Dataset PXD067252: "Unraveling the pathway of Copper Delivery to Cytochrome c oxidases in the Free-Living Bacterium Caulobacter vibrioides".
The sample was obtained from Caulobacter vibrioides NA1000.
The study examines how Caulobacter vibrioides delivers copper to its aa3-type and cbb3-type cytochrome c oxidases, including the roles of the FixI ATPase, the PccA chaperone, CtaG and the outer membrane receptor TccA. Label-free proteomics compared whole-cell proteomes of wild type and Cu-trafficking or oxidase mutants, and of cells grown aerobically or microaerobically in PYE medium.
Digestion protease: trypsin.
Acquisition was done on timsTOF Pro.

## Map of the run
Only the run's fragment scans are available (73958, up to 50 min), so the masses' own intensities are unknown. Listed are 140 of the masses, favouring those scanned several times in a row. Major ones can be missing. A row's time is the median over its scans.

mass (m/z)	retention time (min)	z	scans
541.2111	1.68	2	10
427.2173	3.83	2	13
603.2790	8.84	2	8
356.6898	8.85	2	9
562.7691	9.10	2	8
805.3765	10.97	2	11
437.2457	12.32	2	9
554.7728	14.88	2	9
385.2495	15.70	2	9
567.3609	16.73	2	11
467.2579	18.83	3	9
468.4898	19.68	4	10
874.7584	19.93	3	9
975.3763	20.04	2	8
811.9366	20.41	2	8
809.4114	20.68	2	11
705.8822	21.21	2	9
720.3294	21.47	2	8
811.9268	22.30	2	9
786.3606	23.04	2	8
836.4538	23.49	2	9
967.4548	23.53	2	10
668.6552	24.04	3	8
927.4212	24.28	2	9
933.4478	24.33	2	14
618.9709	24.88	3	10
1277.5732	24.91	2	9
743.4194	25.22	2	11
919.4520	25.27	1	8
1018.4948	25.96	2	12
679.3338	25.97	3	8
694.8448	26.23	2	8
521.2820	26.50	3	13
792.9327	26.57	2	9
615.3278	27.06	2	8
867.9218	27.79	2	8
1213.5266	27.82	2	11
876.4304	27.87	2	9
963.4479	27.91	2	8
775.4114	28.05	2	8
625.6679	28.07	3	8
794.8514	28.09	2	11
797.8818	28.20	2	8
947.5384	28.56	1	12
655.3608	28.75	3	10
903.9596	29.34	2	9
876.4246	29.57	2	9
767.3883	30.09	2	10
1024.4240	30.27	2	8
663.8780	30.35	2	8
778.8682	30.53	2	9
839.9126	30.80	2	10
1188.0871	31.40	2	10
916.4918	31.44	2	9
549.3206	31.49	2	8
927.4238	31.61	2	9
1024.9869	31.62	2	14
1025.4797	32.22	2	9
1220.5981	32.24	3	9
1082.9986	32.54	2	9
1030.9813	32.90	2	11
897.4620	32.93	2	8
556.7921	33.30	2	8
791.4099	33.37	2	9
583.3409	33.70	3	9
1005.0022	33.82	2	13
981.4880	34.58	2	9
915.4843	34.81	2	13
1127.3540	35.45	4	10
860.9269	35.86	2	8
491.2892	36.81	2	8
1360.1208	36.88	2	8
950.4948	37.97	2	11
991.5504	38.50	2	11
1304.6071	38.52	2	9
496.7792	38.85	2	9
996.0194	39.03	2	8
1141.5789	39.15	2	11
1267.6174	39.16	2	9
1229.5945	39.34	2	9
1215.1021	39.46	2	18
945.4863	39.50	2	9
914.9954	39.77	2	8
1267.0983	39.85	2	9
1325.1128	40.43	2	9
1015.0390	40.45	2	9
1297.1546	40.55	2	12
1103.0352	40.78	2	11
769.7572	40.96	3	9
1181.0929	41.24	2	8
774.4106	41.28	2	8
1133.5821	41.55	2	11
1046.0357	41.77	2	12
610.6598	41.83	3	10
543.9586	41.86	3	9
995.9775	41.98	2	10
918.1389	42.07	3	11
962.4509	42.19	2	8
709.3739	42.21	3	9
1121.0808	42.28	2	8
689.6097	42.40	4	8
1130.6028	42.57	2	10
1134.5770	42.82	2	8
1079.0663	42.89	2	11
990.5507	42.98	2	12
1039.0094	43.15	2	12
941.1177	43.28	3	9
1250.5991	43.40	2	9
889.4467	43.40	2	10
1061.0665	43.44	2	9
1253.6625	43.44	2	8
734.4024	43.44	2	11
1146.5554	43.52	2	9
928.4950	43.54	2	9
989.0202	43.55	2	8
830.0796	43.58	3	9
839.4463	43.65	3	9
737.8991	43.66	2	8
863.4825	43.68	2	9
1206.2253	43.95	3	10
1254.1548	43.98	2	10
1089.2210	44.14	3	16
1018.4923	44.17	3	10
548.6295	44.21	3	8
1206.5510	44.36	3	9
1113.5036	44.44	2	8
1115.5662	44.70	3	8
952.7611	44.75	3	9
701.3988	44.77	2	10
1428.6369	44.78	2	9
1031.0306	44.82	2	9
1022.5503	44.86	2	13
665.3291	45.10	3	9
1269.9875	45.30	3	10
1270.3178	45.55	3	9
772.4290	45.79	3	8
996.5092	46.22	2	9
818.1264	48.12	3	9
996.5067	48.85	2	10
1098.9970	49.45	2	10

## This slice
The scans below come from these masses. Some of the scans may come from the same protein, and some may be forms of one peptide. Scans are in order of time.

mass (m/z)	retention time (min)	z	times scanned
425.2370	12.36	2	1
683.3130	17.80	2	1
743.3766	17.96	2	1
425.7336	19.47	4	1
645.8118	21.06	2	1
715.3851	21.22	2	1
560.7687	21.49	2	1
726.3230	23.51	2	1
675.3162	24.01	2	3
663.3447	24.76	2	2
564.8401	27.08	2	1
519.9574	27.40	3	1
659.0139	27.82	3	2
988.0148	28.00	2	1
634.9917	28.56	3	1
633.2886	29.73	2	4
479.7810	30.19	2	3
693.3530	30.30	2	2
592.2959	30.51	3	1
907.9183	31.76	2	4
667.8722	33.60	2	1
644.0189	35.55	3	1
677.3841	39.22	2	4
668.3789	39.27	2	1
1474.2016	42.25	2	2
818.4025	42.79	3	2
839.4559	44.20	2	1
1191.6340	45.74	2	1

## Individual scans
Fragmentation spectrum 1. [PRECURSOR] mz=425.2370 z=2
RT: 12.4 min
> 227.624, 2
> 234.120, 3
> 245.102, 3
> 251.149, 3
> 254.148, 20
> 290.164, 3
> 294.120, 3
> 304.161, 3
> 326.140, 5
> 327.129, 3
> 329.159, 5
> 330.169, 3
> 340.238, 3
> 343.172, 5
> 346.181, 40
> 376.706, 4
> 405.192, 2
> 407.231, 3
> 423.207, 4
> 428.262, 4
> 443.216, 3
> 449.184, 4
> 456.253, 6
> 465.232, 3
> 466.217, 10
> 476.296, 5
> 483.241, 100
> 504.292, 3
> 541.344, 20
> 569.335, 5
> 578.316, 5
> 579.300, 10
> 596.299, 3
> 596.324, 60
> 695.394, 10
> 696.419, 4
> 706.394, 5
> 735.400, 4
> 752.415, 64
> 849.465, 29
Explained peaks:
  251.15 internal LH
  254.15 b3
  329.16 y3-NH3
  346.18 y3
  376.71 y7++
  465.23 y4-H2O
  466.22 y4-NH3
  476.30 a5
  483.24 y4
  504.29 b5
  579.30 y5-NH3
  596.32 y5
  695.39 y6
  752.42 y7
  849.47 precursor
Sequence: PGVLHGNR, 99%

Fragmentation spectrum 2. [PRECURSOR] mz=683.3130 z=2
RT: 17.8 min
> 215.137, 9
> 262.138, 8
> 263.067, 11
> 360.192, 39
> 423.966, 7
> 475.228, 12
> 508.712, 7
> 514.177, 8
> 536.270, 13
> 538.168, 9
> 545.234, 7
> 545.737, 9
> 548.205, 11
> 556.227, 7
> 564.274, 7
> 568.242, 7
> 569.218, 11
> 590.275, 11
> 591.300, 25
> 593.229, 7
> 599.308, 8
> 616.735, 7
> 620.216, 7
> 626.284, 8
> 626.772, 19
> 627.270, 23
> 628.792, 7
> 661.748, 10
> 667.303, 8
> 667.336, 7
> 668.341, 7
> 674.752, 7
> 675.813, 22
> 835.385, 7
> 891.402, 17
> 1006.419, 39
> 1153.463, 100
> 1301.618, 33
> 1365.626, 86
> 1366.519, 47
Explained peaks:
  262.14 y2
  360.19 b3
  475.23 b4
  568.24 y10-H2O++
  591.30 y5
  626.77 y11++
  627.27 y11++ iso1
  891.40 y8
  1006.42 y9
  1153.46 y10
Sequence: LVM[Oxidation]DGENTEVDK, 99%

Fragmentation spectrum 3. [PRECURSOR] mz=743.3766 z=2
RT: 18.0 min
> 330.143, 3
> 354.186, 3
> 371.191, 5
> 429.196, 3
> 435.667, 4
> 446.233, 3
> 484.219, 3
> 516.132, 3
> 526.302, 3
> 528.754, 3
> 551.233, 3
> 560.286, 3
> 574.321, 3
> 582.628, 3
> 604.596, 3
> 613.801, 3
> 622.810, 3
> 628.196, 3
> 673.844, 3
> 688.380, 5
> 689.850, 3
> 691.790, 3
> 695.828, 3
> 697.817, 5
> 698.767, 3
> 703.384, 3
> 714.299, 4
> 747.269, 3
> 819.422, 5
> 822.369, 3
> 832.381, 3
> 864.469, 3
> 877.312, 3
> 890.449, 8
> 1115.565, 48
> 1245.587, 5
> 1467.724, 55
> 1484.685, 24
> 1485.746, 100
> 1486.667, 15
Explained peaks:
  371.19 b3
  446.23 y4
  560.29 b10-H2O++
  574.32 y5
  613.80 y11-H2O++
  622.81 y11++
  688.38 y6
  819.42 y7
  890.45 y8
  1115.57 y10
  1485.75 precursor
Sequence: QIEPQAMNKPSSR, 99%

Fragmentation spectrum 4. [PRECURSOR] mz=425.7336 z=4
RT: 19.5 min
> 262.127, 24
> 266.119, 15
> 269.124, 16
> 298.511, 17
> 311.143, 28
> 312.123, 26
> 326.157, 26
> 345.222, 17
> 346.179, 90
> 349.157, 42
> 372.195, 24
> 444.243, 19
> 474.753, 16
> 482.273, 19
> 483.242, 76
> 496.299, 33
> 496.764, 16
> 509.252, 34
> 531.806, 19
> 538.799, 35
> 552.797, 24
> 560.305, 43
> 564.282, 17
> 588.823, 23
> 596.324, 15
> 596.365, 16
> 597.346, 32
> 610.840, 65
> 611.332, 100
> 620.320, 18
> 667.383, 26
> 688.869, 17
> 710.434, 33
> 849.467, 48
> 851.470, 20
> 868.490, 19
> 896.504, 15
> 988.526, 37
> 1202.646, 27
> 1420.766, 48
Against scan 1, the neutral mass is about 850.45 Da heavier. The peaks in common include that scan's y3, y4 and y5.
Explained peaks:
  262.13 b3-H2O
  346.18 y3
  349.16 b4-H2O
  372.20 internal TGGR
  474.75 b10++
  483.24 y4
  531.81 y10++
  552.80 b12++
  560.31 y11++
  596.32 y5
  610.84 y12++
  620.32 b7-H2O
  667.38 y13++
  849.47 y8
  988.53 y9-NH3
  1202.65 y12-H2O
  1420.77 y14
Sequence: HAASLTGGRPGVLHGNR, 99%

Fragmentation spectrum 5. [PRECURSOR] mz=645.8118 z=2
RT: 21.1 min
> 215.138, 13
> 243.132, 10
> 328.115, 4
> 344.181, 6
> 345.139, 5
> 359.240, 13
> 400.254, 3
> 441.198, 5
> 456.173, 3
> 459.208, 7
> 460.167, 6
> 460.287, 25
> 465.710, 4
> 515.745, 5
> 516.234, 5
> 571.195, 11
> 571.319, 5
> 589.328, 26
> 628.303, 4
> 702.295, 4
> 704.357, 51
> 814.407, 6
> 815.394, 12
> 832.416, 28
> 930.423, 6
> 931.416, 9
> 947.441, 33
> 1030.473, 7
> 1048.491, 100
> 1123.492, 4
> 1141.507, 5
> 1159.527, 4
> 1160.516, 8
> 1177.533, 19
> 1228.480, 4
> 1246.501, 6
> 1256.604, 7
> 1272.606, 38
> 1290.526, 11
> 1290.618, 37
Explained peaks:
  215.14 a2
  243.13 b2
  344.18 b3
  345.14 internal TDQ
  359.24 y3
  441.20 b4-H2O
  459.21 b4
  460.17 internal TDQD
  460.29 y4
  465.71 y8-NH3++
  515.75 y9-H2O++
  516.23 y9-NH3++
  571.32 y5-H2O
  589.33 y5
  702.30 b6
  704.36 y6
  814.41 y7-H2O
  815.39 y7-NH3
  832.42 y7
  930.42 y8-NH3
  947.44 y8
  1030.47 y9-H2O
  1048.49 y9
  1159.53 y10-H2O
  1160.52 y10-NH3
  1177.53 y10
  1290.62 precursor
Sequence: LETDQDETAIR, 99%

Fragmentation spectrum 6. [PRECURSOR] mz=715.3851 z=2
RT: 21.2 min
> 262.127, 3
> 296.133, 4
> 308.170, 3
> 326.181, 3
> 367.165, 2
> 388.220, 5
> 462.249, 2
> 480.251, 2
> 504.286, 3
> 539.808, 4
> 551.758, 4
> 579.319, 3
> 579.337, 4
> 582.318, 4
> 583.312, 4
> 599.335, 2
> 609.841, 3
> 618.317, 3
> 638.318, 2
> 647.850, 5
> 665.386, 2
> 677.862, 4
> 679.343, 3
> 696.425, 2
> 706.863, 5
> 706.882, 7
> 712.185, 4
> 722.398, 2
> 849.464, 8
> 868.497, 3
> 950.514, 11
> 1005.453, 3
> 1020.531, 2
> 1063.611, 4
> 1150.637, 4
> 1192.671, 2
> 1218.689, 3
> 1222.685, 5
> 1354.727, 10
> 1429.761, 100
Relative to scan 4, the neutral mass is about 270.15 Da lighter. Shifted by that mass: scan 4's y5 to 326.18 (y3 here), y8 to 579.32 (y6 here), y14 to 1150.64 (y12 here).
Explained peaks:
  262.13 b3-H2O
  308.17 y3-H2O
  326.18 y3
  367.17 b4
  388.22 y8-NH3++
  462.25 b5-H2O
  480.25 b5
  579.32 y6
  638.32 b7
  677.86 b14++
  706.88 precursor-NH3++
  849.46 y9
  950.51 y10
  1063.61 y11
  1150.64 y12
  1354.73 b14
  1429.76 precursor
Sequence: HAASLTGGRPGVLHG, 99%

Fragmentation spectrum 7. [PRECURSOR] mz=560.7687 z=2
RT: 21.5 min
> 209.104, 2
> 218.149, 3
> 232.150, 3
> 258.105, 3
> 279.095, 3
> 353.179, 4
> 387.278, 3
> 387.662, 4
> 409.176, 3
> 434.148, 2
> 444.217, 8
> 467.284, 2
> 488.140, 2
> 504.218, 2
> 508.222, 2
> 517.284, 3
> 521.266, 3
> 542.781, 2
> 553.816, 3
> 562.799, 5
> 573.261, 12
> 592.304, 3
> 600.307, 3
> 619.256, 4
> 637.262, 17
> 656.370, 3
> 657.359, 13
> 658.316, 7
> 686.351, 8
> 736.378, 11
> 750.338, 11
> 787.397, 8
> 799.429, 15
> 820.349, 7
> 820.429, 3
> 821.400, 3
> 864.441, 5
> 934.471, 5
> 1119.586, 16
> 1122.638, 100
Explained peaks:
  258.11 b2
  353.18 b3-H2O
  444.22 y4-CH4SO
  508.22 y4
  573.26 y5-CH4SO
  619.26 y5-H2O
  637.26 y5
  686.35 y6-CH4SO
  750.34 y6
  799.43 y7-CH4SO
Sequence: EQILEM[Oxidation]EGR, 90%

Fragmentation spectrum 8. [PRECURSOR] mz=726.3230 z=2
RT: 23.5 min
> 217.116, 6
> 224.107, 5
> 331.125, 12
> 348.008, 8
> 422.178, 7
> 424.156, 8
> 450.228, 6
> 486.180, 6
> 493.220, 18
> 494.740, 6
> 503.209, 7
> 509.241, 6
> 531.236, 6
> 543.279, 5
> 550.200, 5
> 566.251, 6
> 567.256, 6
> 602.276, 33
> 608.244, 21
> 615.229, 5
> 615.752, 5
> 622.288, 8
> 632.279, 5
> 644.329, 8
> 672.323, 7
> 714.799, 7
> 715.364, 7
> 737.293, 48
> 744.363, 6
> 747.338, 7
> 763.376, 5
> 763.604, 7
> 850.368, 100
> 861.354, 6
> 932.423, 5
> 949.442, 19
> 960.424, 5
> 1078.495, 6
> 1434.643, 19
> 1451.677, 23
Explained peaks:
  331.13 internal SNE
  422.18 y3
  486.18 b5-NH3
  493.22 y4
  503.21 b5
  531.24 y9-NH3++
  602.28 b6
  608.24 y5
  715.36 b7
  737.29 y6
  850.37 y7
  932.42 y8-NH3
  949.44 y8
  1078.50 y9
Sequence: ATSNEVLEDAC[Carbamidomethyl]SR, 99%

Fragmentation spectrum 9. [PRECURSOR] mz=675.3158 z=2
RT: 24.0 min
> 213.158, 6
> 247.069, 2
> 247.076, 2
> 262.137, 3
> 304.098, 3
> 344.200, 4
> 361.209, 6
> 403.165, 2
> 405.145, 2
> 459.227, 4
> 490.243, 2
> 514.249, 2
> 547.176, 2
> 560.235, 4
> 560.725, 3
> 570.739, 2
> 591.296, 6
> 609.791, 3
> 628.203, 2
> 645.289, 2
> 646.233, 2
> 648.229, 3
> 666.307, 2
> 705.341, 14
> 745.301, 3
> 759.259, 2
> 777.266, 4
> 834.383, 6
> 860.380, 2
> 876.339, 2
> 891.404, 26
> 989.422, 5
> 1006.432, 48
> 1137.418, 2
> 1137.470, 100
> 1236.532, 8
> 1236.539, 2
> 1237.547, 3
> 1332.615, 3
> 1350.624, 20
Relative to scan 2, this peptide measures about 15.99 Da lighter. Shared peaks include scan 2's y2, y5, y8 and y9. Moved by the same mass: scan 2's b3 to 344.20, b4 to 459.23, y10 to 1137.47.
Explained peaks:
  213.16 b2
  247.08 internal MD
  262.14 y2
  304.10 internal MDG
  344.20 b3
  361.21 y3
  403.17 internal VMDG
  459.23 b4
  560.24 y10-H2O++
  560.73 y10-NH3++
  591.30 y5
  645.29 b6
  666.31 precursor-H2O++
  705.34 y6
  834.38 y7
  860.38 b8
  891.40 y8
  989.42 b9
  1006.43 y9
  1137.47 y10
  1236.54 y11
  1237.55 y11 iso1
Sequence: LVMDGENTEVDK, 99%

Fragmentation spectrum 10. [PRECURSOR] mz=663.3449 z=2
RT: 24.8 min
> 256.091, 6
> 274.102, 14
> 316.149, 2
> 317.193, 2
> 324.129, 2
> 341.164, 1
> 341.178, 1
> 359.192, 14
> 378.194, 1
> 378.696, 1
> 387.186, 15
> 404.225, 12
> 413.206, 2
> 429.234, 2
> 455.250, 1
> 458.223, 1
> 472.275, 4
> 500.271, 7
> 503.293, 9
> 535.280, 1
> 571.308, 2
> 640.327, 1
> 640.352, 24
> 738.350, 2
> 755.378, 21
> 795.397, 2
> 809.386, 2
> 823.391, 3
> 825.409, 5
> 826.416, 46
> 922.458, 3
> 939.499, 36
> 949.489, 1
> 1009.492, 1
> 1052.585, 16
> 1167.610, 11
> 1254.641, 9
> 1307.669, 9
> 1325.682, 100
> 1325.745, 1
Explained peaks:
  256.09 b3-H2O
  274.10 b3
  316.15 internal SDI
  317.19 y3
  324.13 internal ADH
  359.19 a4
  378.19 y7++
  387.19 b4
  404.23 y4
  429.23 internal SDIL
  472.28 a5
  500.27 b5
  503.29 y5
  571.31 b6
  640.35 y6
  738.35 y7-NH3
  755.38 y7
  795.40 a8
  809.39 y8-NH3
  823.39 b8
  826.42 y8
  922.46 b9
  939.50 y9
  1009.49 b10
  1052.59 y10
  1167.61 y11
  1254.64 y12
  1325.68 precursor
Sequence: ASDILADHVSAAR, 99%

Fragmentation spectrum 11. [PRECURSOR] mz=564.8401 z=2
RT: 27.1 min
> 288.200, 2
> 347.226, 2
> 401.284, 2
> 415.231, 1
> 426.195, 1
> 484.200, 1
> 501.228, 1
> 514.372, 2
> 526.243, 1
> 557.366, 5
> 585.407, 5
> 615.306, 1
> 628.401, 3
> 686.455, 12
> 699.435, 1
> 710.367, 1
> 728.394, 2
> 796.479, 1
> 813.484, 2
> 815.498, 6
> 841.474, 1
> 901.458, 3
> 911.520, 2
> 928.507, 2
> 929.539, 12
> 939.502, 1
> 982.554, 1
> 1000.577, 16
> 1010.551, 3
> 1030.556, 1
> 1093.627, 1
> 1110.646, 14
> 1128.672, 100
Explained peaks:
  288.20 y2
  401.28 y3
  426.20 b4-NH3
  514.37 y4
  585.41 y5
  615.31 b6
  686.46 y6
  728.39 b7
  815.50 y7
  841.47 b8
  911.52 y8-H2O
  929.54 y8
  982.55 y9-H2O
  1000.58 y9
  1128.67 precursor
Sequence: KANETALLLR, 99%
Probably co-isolated: VTDNAAPLLSK [z=2] - y3 347.23, b5 501.23, y5 557.37, y6 628.40, y7 699.44, y8 813.48, y9 928.51

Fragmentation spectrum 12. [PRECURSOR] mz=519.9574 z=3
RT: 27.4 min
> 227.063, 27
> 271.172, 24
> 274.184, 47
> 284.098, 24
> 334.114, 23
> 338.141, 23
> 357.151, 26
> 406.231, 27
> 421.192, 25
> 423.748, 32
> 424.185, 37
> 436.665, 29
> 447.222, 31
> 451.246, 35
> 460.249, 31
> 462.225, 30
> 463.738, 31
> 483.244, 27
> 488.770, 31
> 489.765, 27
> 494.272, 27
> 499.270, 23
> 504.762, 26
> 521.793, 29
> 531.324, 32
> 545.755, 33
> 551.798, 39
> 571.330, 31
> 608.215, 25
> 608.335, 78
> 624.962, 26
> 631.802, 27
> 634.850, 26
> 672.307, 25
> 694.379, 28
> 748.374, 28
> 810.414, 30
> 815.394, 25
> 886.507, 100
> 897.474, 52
Explained peaks:
  274.18 y2
  460.25 y4
  551.80 y11++
  608.34 y12++
  634.85 y13-H2O++
  694.38 y14++
  886.51 y9
Sequence: AVTALDTGGAIKGEVR, 90%

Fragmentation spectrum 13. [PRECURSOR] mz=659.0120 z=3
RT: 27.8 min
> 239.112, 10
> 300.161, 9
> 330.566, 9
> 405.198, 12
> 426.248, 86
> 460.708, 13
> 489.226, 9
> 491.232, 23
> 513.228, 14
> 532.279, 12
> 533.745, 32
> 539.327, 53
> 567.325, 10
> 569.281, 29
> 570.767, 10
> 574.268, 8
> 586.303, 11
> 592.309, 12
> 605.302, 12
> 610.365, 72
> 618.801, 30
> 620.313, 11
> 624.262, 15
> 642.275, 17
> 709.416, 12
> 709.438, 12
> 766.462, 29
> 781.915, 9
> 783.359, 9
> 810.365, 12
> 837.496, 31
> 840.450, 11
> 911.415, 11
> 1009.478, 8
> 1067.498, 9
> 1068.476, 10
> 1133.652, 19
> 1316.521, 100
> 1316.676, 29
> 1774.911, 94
Explained peaks:
  426.25 y4
  513.23 internal PDDGK
  539.33 y5
  567.33 y13++
  592.31 y19+++
  605.30 b13++
  610.37 y6
  642.28 internal PDDGKE
  709.44 y7
  766.46 y8
  781.92 y17++
  837.50 y9
  1067.50 b11
  1133.65 y13
  1774.91 y19
Sequence: TVPDDGKEPAGAAGVALPPGR, 99%

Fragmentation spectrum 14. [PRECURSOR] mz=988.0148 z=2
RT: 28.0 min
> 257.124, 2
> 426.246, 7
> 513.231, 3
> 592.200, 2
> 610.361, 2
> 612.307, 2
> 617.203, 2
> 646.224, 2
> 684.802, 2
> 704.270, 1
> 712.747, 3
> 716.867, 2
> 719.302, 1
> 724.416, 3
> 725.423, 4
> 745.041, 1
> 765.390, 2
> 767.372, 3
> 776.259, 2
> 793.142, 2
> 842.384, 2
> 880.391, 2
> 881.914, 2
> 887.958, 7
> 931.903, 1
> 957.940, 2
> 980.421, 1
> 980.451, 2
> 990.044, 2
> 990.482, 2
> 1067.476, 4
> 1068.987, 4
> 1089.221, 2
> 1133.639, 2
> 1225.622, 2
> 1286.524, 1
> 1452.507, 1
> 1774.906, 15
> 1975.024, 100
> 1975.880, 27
The same neutral mass as scan 13, in a different charge state and at about the same time. Recurring here: that scan's y4, y6, y13 and y19.
Explained peaks:
  426.25 y4
  610.36 y6
  842.38 b8
  887.96 y19++
  1133.64 y13
  1774.91 y19
  1975.02 precursor
Sequence: TVPDDGKEPAGAAGVALPPGR, 90%

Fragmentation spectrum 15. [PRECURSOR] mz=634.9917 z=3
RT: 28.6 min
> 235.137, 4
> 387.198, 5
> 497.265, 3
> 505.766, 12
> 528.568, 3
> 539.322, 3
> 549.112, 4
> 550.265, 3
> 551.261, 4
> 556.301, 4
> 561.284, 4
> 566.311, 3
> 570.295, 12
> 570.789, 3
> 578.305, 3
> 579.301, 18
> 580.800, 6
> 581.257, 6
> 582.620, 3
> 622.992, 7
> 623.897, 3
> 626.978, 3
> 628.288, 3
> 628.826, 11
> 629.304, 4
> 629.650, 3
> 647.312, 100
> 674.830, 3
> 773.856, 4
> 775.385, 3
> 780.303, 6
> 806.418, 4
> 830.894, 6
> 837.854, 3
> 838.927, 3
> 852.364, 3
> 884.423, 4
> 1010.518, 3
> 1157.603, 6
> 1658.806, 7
Explained peaks:
  387.20 y3
  505.77 b10++
  550.27 y4
  570.30 b11-H2O++
  570.79 b11-NH3++
  579.30 b11++
  628.83 b12++
  629.30 y5-H2O
  647.31 y5
  674.83 y12-H2O++
  1010.52 b10
  1157.60 b11
Sequence: KITGHVEGSTFVPYPDR, 90%

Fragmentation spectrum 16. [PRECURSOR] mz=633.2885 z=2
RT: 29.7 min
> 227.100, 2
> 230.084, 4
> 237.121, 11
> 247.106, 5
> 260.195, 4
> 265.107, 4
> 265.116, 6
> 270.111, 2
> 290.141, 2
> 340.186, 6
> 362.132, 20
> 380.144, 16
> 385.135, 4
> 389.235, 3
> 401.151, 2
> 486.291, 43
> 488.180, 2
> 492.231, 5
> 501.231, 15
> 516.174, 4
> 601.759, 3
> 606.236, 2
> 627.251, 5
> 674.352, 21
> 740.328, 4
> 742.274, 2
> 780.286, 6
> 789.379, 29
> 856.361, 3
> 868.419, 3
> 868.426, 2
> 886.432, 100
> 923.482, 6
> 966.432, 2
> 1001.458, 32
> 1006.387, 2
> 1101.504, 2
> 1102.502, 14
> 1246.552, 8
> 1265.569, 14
Explained peaks:
  227.10 internal PE
  237.12 a2
  247.11 b2-H2O
  260.20 y2
  265.12 b2
  340.19 internal PEL
  362.13 b3-H2O
  380.14 b3
  385.14 internal DPDG
  389.24 y3
  401.15 internal PDGM
  486.29 y4
  492.23 y9-H2O++
  501.23 y9++
  674.35 y6
  780.29 b7
  789.38 y7
  868.43 y8-H2O
  886.43 y8
  1001.46 y9
  1006.39 b9
  1102.50 y10
  1265.57 precursor
Sequence: YTDPDGMPELK, 99%

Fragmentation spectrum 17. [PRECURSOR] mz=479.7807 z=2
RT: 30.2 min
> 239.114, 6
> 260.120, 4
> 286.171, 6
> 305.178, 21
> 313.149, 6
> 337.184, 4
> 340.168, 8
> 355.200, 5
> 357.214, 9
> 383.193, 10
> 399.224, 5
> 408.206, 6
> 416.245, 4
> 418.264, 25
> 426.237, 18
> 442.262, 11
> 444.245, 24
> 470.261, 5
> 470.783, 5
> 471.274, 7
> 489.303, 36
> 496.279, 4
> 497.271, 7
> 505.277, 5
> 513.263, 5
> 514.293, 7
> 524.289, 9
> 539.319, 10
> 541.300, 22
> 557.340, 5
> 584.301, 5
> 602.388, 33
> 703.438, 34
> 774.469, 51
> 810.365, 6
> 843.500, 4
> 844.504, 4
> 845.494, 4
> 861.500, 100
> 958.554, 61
Explained peaks:
  305.18 y3
  357.21 internal ATIA
  418.26 y4
  470.26 b5
  470.78 precursor-H2O++
  471.27 precursor-NH3++
  489.30 y5
  541.30 b6
  602.39 y6
  703.44 y7
  774.47 y8
  843.50 y9-H2O
  844.50 y9-H2O iso1
  861.50 y9
  958.55 precursor
Sequence: PSATIAISAK, 99%

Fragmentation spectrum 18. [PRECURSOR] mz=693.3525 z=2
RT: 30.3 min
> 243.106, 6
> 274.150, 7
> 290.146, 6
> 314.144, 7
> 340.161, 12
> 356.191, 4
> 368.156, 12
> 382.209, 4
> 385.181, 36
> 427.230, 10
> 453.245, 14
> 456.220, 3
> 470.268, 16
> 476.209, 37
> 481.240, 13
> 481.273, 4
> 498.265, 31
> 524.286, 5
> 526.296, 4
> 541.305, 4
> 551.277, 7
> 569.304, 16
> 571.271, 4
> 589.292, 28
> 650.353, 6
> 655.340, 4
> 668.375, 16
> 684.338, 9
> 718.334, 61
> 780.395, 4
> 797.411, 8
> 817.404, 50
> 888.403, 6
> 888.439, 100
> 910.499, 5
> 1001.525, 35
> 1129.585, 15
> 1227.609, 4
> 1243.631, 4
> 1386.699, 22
Explained peaks:
  243.11 internal GGQ
  290.15 y2
  314.14 internal AGGQ
  356.19 internal GGQI
  368.16 b5-NH3
  385.18 b5
  470.27 a6
  476.21 y4
  481.24 b6-NH3
  498.27 b6
  541.31 a7
  569.30 b7
  589.29 y5
  650.35 b8-H2O
  668.38 b8
  718.33 y6
  780.40 b9-NH3
  797.41 b9
  817.40 y7
  888.44 y8
  910.50 b10
  1001.53 y9
  1129.59 y10
  1243.63 y12
Sequence: AAGGQIAVEIGEDR, 99%

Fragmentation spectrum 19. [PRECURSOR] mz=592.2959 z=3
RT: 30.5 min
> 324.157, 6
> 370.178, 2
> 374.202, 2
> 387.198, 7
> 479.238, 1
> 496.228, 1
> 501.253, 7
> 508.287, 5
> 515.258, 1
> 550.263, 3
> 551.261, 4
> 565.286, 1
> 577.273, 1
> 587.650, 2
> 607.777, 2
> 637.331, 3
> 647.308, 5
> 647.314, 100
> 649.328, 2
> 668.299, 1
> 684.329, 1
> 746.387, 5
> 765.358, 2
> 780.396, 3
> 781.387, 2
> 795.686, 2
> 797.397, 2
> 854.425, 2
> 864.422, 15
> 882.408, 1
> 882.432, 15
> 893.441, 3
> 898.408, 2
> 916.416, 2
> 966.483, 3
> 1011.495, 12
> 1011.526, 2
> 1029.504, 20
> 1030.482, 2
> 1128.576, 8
Against scan 15, this peptide measures about 128.09 Da lighter. Recurring here: scan 15's y3, y4 and y5. Shifted by that mass, divided by the ion's charge: scan 15's b10 to 882.43 (b9 here), b11 to 1029.50 (b10 here), b11++ to 515.26 (b10++ here).
Explained peaks:
  324.16 y5++
  370.18 y3-NH3
  387.20 y3
  508.29 b5
  515.26 b10++
  550.26 y4
  637.33 b6
  647.31 y5
  746.39 y6
  781.39 b8
  864.42 b9-H2O
  882.43 b9
  893.44 y7
  1011.50 b10-H2O
  1029.50 b10
  1128.58 b11
Sequence: ITGHVEGSTFVPYPDR, 99%

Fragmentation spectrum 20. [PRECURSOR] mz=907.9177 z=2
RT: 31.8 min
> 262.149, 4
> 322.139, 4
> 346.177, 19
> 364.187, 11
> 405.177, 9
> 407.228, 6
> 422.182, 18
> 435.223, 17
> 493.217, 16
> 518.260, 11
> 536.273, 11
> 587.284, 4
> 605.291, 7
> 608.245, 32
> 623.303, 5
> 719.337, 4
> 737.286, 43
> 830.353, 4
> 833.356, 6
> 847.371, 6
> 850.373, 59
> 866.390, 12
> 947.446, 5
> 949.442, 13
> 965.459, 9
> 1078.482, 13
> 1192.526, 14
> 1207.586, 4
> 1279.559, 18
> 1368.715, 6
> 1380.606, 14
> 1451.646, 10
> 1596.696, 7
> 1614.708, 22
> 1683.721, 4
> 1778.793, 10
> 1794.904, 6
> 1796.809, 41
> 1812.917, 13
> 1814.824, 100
Compared with scan 8, this peptide measures about 363.19 Da heavier. Shared peaks include that scan's y3, y4, y5, y6, y7, y8 and y9. Moved by the same mass: that scan's b5 to 866.39 (b8 here), b6 to 965.46 (b9 here).
Explained peaks:
  262.15 y2
  322.14 internal SYA
  346.18 b3-H2O
  364.19 b3
  407.23 a4
  422.18 y3
  435.22 b4
  493.22 y4
  518.26 b5-H2O
  536.27 b5
  605.29 b6-H2O
  608.25 y5
  623.30 b6
  719.34 b7-H2O
  737.29 y6
  850.37 y7
  866.39 b8
  947.45 b9-H2O
  949.44 y8
  965.46 b9
  1078.48 y9
  1192.53 y10
  1207.59 b11
  1279.56 y11
  1380.61 y12
  1451.65 y13
  1596.70 y14-H2O
  1614.71 y14
  1683.72 y15-H2O
  1814.82 precursor
Sequence: ISYATSNEVLEDAC[Carbamidomethyl]SR, 99%

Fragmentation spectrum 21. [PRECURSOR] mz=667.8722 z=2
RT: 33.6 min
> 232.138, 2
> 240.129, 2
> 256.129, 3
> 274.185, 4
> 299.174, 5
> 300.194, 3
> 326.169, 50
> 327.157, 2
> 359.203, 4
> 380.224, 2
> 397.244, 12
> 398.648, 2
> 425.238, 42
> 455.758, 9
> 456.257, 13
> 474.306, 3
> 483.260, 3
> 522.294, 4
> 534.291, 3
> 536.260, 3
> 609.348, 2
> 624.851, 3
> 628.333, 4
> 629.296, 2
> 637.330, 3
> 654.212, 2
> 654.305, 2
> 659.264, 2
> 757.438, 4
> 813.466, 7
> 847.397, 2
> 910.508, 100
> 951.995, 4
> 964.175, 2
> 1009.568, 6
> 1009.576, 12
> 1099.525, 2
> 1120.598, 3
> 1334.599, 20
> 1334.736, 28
Explained peaks:
  300.19 internal SVI
  326.17 b3
  397.24 a4
  425.24 b4
  455.76 y9++
  474.31 y4
  522.29 b5
  813.47 y8
  910.51 y9
  1009.58 y10
  1120.60 y11-H2O
  1334.74 precursor
Sequence: PVEVPGPGQSVIR, 75% or none of these, 25%

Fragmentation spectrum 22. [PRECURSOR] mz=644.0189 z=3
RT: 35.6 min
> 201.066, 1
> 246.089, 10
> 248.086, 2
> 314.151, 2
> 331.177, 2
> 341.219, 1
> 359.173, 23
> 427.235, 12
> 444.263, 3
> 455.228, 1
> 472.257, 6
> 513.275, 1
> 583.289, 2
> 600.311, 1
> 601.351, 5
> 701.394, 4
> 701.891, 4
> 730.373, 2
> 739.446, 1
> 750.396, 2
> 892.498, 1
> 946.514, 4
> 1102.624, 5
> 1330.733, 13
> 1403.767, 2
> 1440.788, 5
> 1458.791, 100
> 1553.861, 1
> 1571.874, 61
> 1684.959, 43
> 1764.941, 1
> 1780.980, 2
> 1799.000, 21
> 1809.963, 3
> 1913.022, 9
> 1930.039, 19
Explained peaks:
  246.09 b2
  331.18 a3
  341.22 internal NLL
  359.17 b3
  444.26 a4
  455.23 b4-NH3
  472.26 b4
  583.29 b6-NH3
  600.31 b6
  601.35 y12++
  701.39 y14++
  701.89 y14++ iso1
  750.40 y8
  946.51 y10
  1102.62 y11
  1330.73 y13
  1440.79 y15-H2O
  1458.79 y15
  1553.86 y16-H2O
  1571.87 y16
  1684.96 y17
  1780.98 y18-H2O
  1799.00 y18
  1930.04 precursor
Sequence: MNLLGAEVRPVSSGTGTLK, 99%

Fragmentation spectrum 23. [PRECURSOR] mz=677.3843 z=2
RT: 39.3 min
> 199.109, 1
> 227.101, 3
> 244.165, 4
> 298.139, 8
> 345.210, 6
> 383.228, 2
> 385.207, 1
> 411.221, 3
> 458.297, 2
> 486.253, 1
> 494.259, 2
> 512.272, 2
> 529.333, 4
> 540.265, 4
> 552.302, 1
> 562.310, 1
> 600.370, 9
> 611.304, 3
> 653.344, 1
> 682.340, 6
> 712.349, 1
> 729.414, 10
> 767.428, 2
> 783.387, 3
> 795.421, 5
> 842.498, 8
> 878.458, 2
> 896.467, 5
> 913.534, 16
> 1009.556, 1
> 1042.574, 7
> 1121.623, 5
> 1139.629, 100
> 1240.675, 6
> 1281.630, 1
Explained peaks:
  199.11 internal TP
  227.10 internal PE
  244.17 y2
  298.14 internal PEA
  345.21 y3
  383.23 internal AITP
  385.21 internal ALEA
  411.22 internal PEAL
  458.30 y4
  494.26 b5-H2O
  512.27 b5
  529.33 y5
  540.27 internal PEALE
  600.37 y6
  611.30 internal PEALEA
  729.41 y7
  842.50 y8
  878.46 b9-H2O
  896.47 b9
  913.53 y9
  1009.56 b10
  1042.57 y10
  1121.62 y11-H2O
  1139.63 y11
  1240.68 y12
Sequence: ITPEALEAAITPK, 99%

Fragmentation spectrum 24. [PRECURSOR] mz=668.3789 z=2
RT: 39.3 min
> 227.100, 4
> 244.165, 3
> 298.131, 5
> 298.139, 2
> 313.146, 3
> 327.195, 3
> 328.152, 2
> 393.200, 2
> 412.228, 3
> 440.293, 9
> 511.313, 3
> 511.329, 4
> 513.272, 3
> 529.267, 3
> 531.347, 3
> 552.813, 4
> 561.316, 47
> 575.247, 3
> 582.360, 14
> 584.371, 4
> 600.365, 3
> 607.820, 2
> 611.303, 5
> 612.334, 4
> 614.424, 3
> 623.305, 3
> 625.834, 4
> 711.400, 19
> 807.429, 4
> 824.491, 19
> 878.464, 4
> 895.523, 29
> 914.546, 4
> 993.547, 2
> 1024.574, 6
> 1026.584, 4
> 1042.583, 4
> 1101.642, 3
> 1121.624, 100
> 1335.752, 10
Against scan 23, this peptide measures about 18.01 Da lighter. The peaks in common include that scan's y2. Moved by the same mass: that scan's y4 to 440.29, y5 to 511.33, y6 to 582.36, y7 to 711.40, y8 to 824.49.
Explained peaks:
  244.17 y2
  298.14 internal PEA
  328.15 internal TPE
  440.29 y4
  511.33 y5
  561.32 y11++
  582.36 y6
  611.30 internal PEALEA
  711.40 y7
  807.43 b8-H2O
  824.49 y8
  878.46 b9-H2O
  895.52 y9
  1024.57 y10
  1121.62 y11
  1335.75 precursor
Sequence: ITPEALEAAIT[Dehydrated]PK, 90%

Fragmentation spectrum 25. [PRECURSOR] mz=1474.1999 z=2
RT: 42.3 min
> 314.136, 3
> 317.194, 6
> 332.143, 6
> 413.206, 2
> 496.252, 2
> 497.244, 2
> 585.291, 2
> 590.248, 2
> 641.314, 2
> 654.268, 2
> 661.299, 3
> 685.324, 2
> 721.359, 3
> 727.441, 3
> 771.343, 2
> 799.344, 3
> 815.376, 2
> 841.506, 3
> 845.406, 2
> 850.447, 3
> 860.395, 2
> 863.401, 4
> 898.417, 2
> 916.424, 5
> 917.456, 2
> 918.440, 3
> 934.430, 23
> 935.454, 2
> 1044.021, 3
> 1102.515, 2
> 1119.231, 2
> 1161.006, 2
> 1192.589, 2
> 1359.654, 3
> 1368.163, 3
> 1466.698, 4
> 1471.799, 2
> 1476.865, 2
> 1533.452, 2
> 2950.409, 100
Explained peaks:
  314.14 b3-H2O
  317.19 y3
  332.14 b3
  413.21 b4-H2O
  661.30 b6
  850.45 y8
  863.40 b8
  916.42 b9-H2O
  934.43 b9
  1102.52 b11
Sequence: TETVTETTAPASPEADVQGPDFAAMLAAR, 90%

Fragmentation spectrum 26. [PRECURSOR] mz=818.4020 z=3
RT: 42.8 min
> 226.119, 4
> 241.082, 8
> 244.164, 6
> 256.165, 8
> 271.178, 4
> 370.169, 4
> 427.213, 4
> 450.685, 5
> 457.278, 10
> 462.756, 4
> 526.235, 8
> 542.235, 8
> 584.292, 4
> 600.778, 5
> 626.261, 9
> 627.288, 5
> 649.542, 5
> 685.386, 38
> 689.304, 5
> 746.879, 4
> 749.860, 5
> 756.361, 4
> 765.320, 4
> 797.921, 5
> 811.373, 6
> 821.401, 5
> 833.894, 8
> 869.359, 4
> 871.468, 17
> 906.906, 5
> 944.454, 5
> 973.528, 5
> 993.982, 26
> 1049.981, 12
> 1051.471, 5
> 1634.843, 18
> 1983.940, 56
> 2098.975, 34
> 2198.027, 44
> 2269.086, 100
Explained peaks:
  244.16 y2
  256.17 b3
  457.28 y5
  685.39 y7
  689.30 internal PGYHAY
  756.36 y14-H2O++
  833.89 y15++
  871.47 y8
  906.91 y16-NH3++
  1049.98 y19++
  1983.94 y18
  2098.98 y19
  2198.03 y20
  2269.09 y21
Sequence: AIAVDPGYHAYGGFYWLDAAAPK, 90%

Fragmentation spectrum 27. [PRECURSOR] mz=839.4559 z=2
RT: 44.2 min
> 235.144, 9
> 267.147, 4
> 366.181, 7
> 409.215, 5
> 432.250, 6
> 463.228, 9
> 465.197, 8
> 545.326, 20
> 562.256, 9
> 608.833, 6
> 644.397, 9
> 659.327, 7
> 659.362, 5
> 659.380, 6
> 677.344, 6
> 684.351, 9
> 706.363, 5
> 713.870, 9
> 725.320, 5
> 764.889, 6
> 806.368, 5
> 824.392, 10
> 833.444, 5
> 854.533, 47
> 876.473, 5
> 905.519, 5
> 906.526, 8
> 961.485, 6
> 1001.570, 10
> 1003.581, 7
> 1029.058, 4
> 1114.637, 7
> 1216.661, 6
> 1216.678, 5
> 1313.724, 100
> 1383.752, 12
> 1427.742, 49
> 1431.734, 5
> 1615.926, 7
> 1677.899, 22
Explained peaks:
  235.14 a2
  432.25 y4
  463.23 b4
  545.33 y5
  644.40 y6
  677.34 b6
  806.37 b7-H2O
  824.39 b7
  854.53 y8
  1001.57 y9
  1114.64 y10
  1677.90 precursor
Sequence: YVAETLM[Oxidation]PLVLDLGK, 99%

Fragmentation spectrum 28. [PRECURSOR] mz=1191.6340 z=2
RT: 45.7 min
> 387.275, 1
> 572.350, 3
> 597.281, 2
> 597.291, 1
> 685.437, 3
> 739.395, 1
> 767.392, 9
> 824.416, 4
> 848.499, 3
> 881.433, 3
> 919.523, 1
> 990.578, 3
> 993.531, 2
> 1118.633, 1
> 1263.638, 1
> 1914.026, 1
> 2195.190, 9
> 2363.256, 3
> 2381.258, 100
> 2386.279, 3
Explained peaks:
  387.28 y3
  572.35 y5
  597.29 b6
  685.44 y6
  739.40 a8
  767.39 b8
  824.42 b9
  848.50 y7
  881.43 b10
  919.52 y8
  990.58 y9
  1118.63 y10
  1263.64 b13
  1914.03 y18
  2195.19 y21
  2381.26 precursor
Sequence: GEPLAEGLGGPWVQAAYLNALVR via the M+1 peak, 99%

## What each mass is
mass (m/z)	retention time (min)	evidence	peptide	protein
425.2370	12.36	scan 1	PGVLHGNR	trpB
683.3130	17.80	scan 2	LVM[Oxidation]DGENTEVDK	cheAI
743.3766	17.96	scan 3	QIEPQAMNKPSSR	chpT
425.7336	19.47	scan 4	HAASLTGGRPGVLHGNR	trpB
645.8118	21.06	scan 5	LETDQDETAIR	cheAI
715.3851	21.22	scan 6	HAASLTGGRPGVLHG	trpB
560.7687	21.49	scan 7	EQILEM[Oxidation]EGR	trpB
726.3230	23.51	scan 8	ATSNEVLEDAC[Carbamidomethyl]SR	Aminotransferase (A0A0H3C8I0)
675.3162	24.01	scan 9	LVMDGENTEVDK	cheAI
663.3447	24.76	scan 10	ASDILADHVSAAR	cheAI
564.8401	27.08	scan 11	KANETALLLR	cheAI
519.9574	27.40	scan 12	AVTALDTGGAIKGEVR	peptidoglycan lytic exotransglycosylase (A0A0H3CDC9)
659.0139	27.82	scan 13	TVPDDGKEPAGAAGVALPPGR	peptidoglycan lytic exotransglycosylase (A0A0H3CDC9)
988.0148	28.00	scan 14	TVPDDGKEPAGAAGVALPPGR	peptidoglycan lytic exotransglycosylase (A0A0H3CDC9)
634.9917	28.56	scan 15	KITGHVEGSTFVPYPDR	peptidoglycan lytic exotransglycosylase (A0A0H3CDC9)
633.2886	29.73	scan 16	YTDPDGMPELK	Aminotransferase (A0A0H3C8I0)
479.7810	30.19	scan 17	PSATIAISAK	Aminotransferase (A0A0H3C8I0)
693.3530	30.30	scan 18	AAGGQIAVEIGEDR	chpT
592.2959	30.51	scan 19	ITGHVEGSTFVPYPDR	peptidoglycan lytic exotransglycosylase (A0A0H3CDC9)
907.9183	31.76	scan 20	ISYATSNEVLEDAC[Carbamidomethyl]SR	Aminotransferase (A0A0H3C8I0)
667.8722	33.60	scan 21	PVEVPGPGQSVIR (uncertain)	cheAI, if the peptide is right
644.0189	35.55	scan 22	MNLLGAEVRPVSSGTGTLK	trpB
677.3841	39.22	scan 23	ITPEALEAAITPK	Aminotransferase (A0A0H3C8I0)
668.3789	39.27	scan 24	ITPEALEAAIT[Dehydrated]PK	Aminotransferase (A0A0H3C8I0)
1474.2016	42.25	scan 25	TETVTETTAPASPEADVQGPDFAAMLAAR	chpT
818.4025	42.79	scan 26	AIAVDPGYHAYGGFYWLDAAAPK	peptidoglycan lytic exotransglycosylase (A0A0H3CDC9)
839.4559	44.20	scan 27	YVAETLM[Oxidation]PLVLDLGK	trpB
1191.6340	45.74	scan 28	GEPLAEGLGGPWVQAAYLNALVR via the M+1 peak	chpT

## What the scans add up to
- Scans 1, 4, 6, 7, 22 and 27: 6 peptides of Tryptophan synthase beta chain (trpB, P12290). These scans cover residues 27-41, 161-179, 226-234 and 279-295 of its 406 residues.
- Scans 2, 5, 9, 10 and 11: 4 peptides of Chemotaxis protein CheA (cheAI, A0A0H3C5E9). These scans cover residues 93-105, 205-214, 250-260 and 451-462 of its 762 residues. Scan 21 may belong here too.
- Scans 3, 18, 25 and 28: 4 peptides of Histidine phosphotransferase ChpT (chpT, A0A0H3CDR5). These scans cover residues 2-30, 115-127 and 180-216 of its 225 residues.
- Scans 8, 16, 17, 20, 23 and 24: 5 peptides of Aminotransferase (CCNA_01603, A0A0H3C8I0). These scans cover residues 13-22, 64-74, 152-164 and 376-391 of its 400 residues.
- Scans 12, 13, 14, 15, 19 and 26: 5 peptides of peptidoglycan lytic exotransglycosylase (CCNA_03856, A0A0H3CDC9). These scans cover residues 178-194, 295-338 and 349-364 of its 395 residues.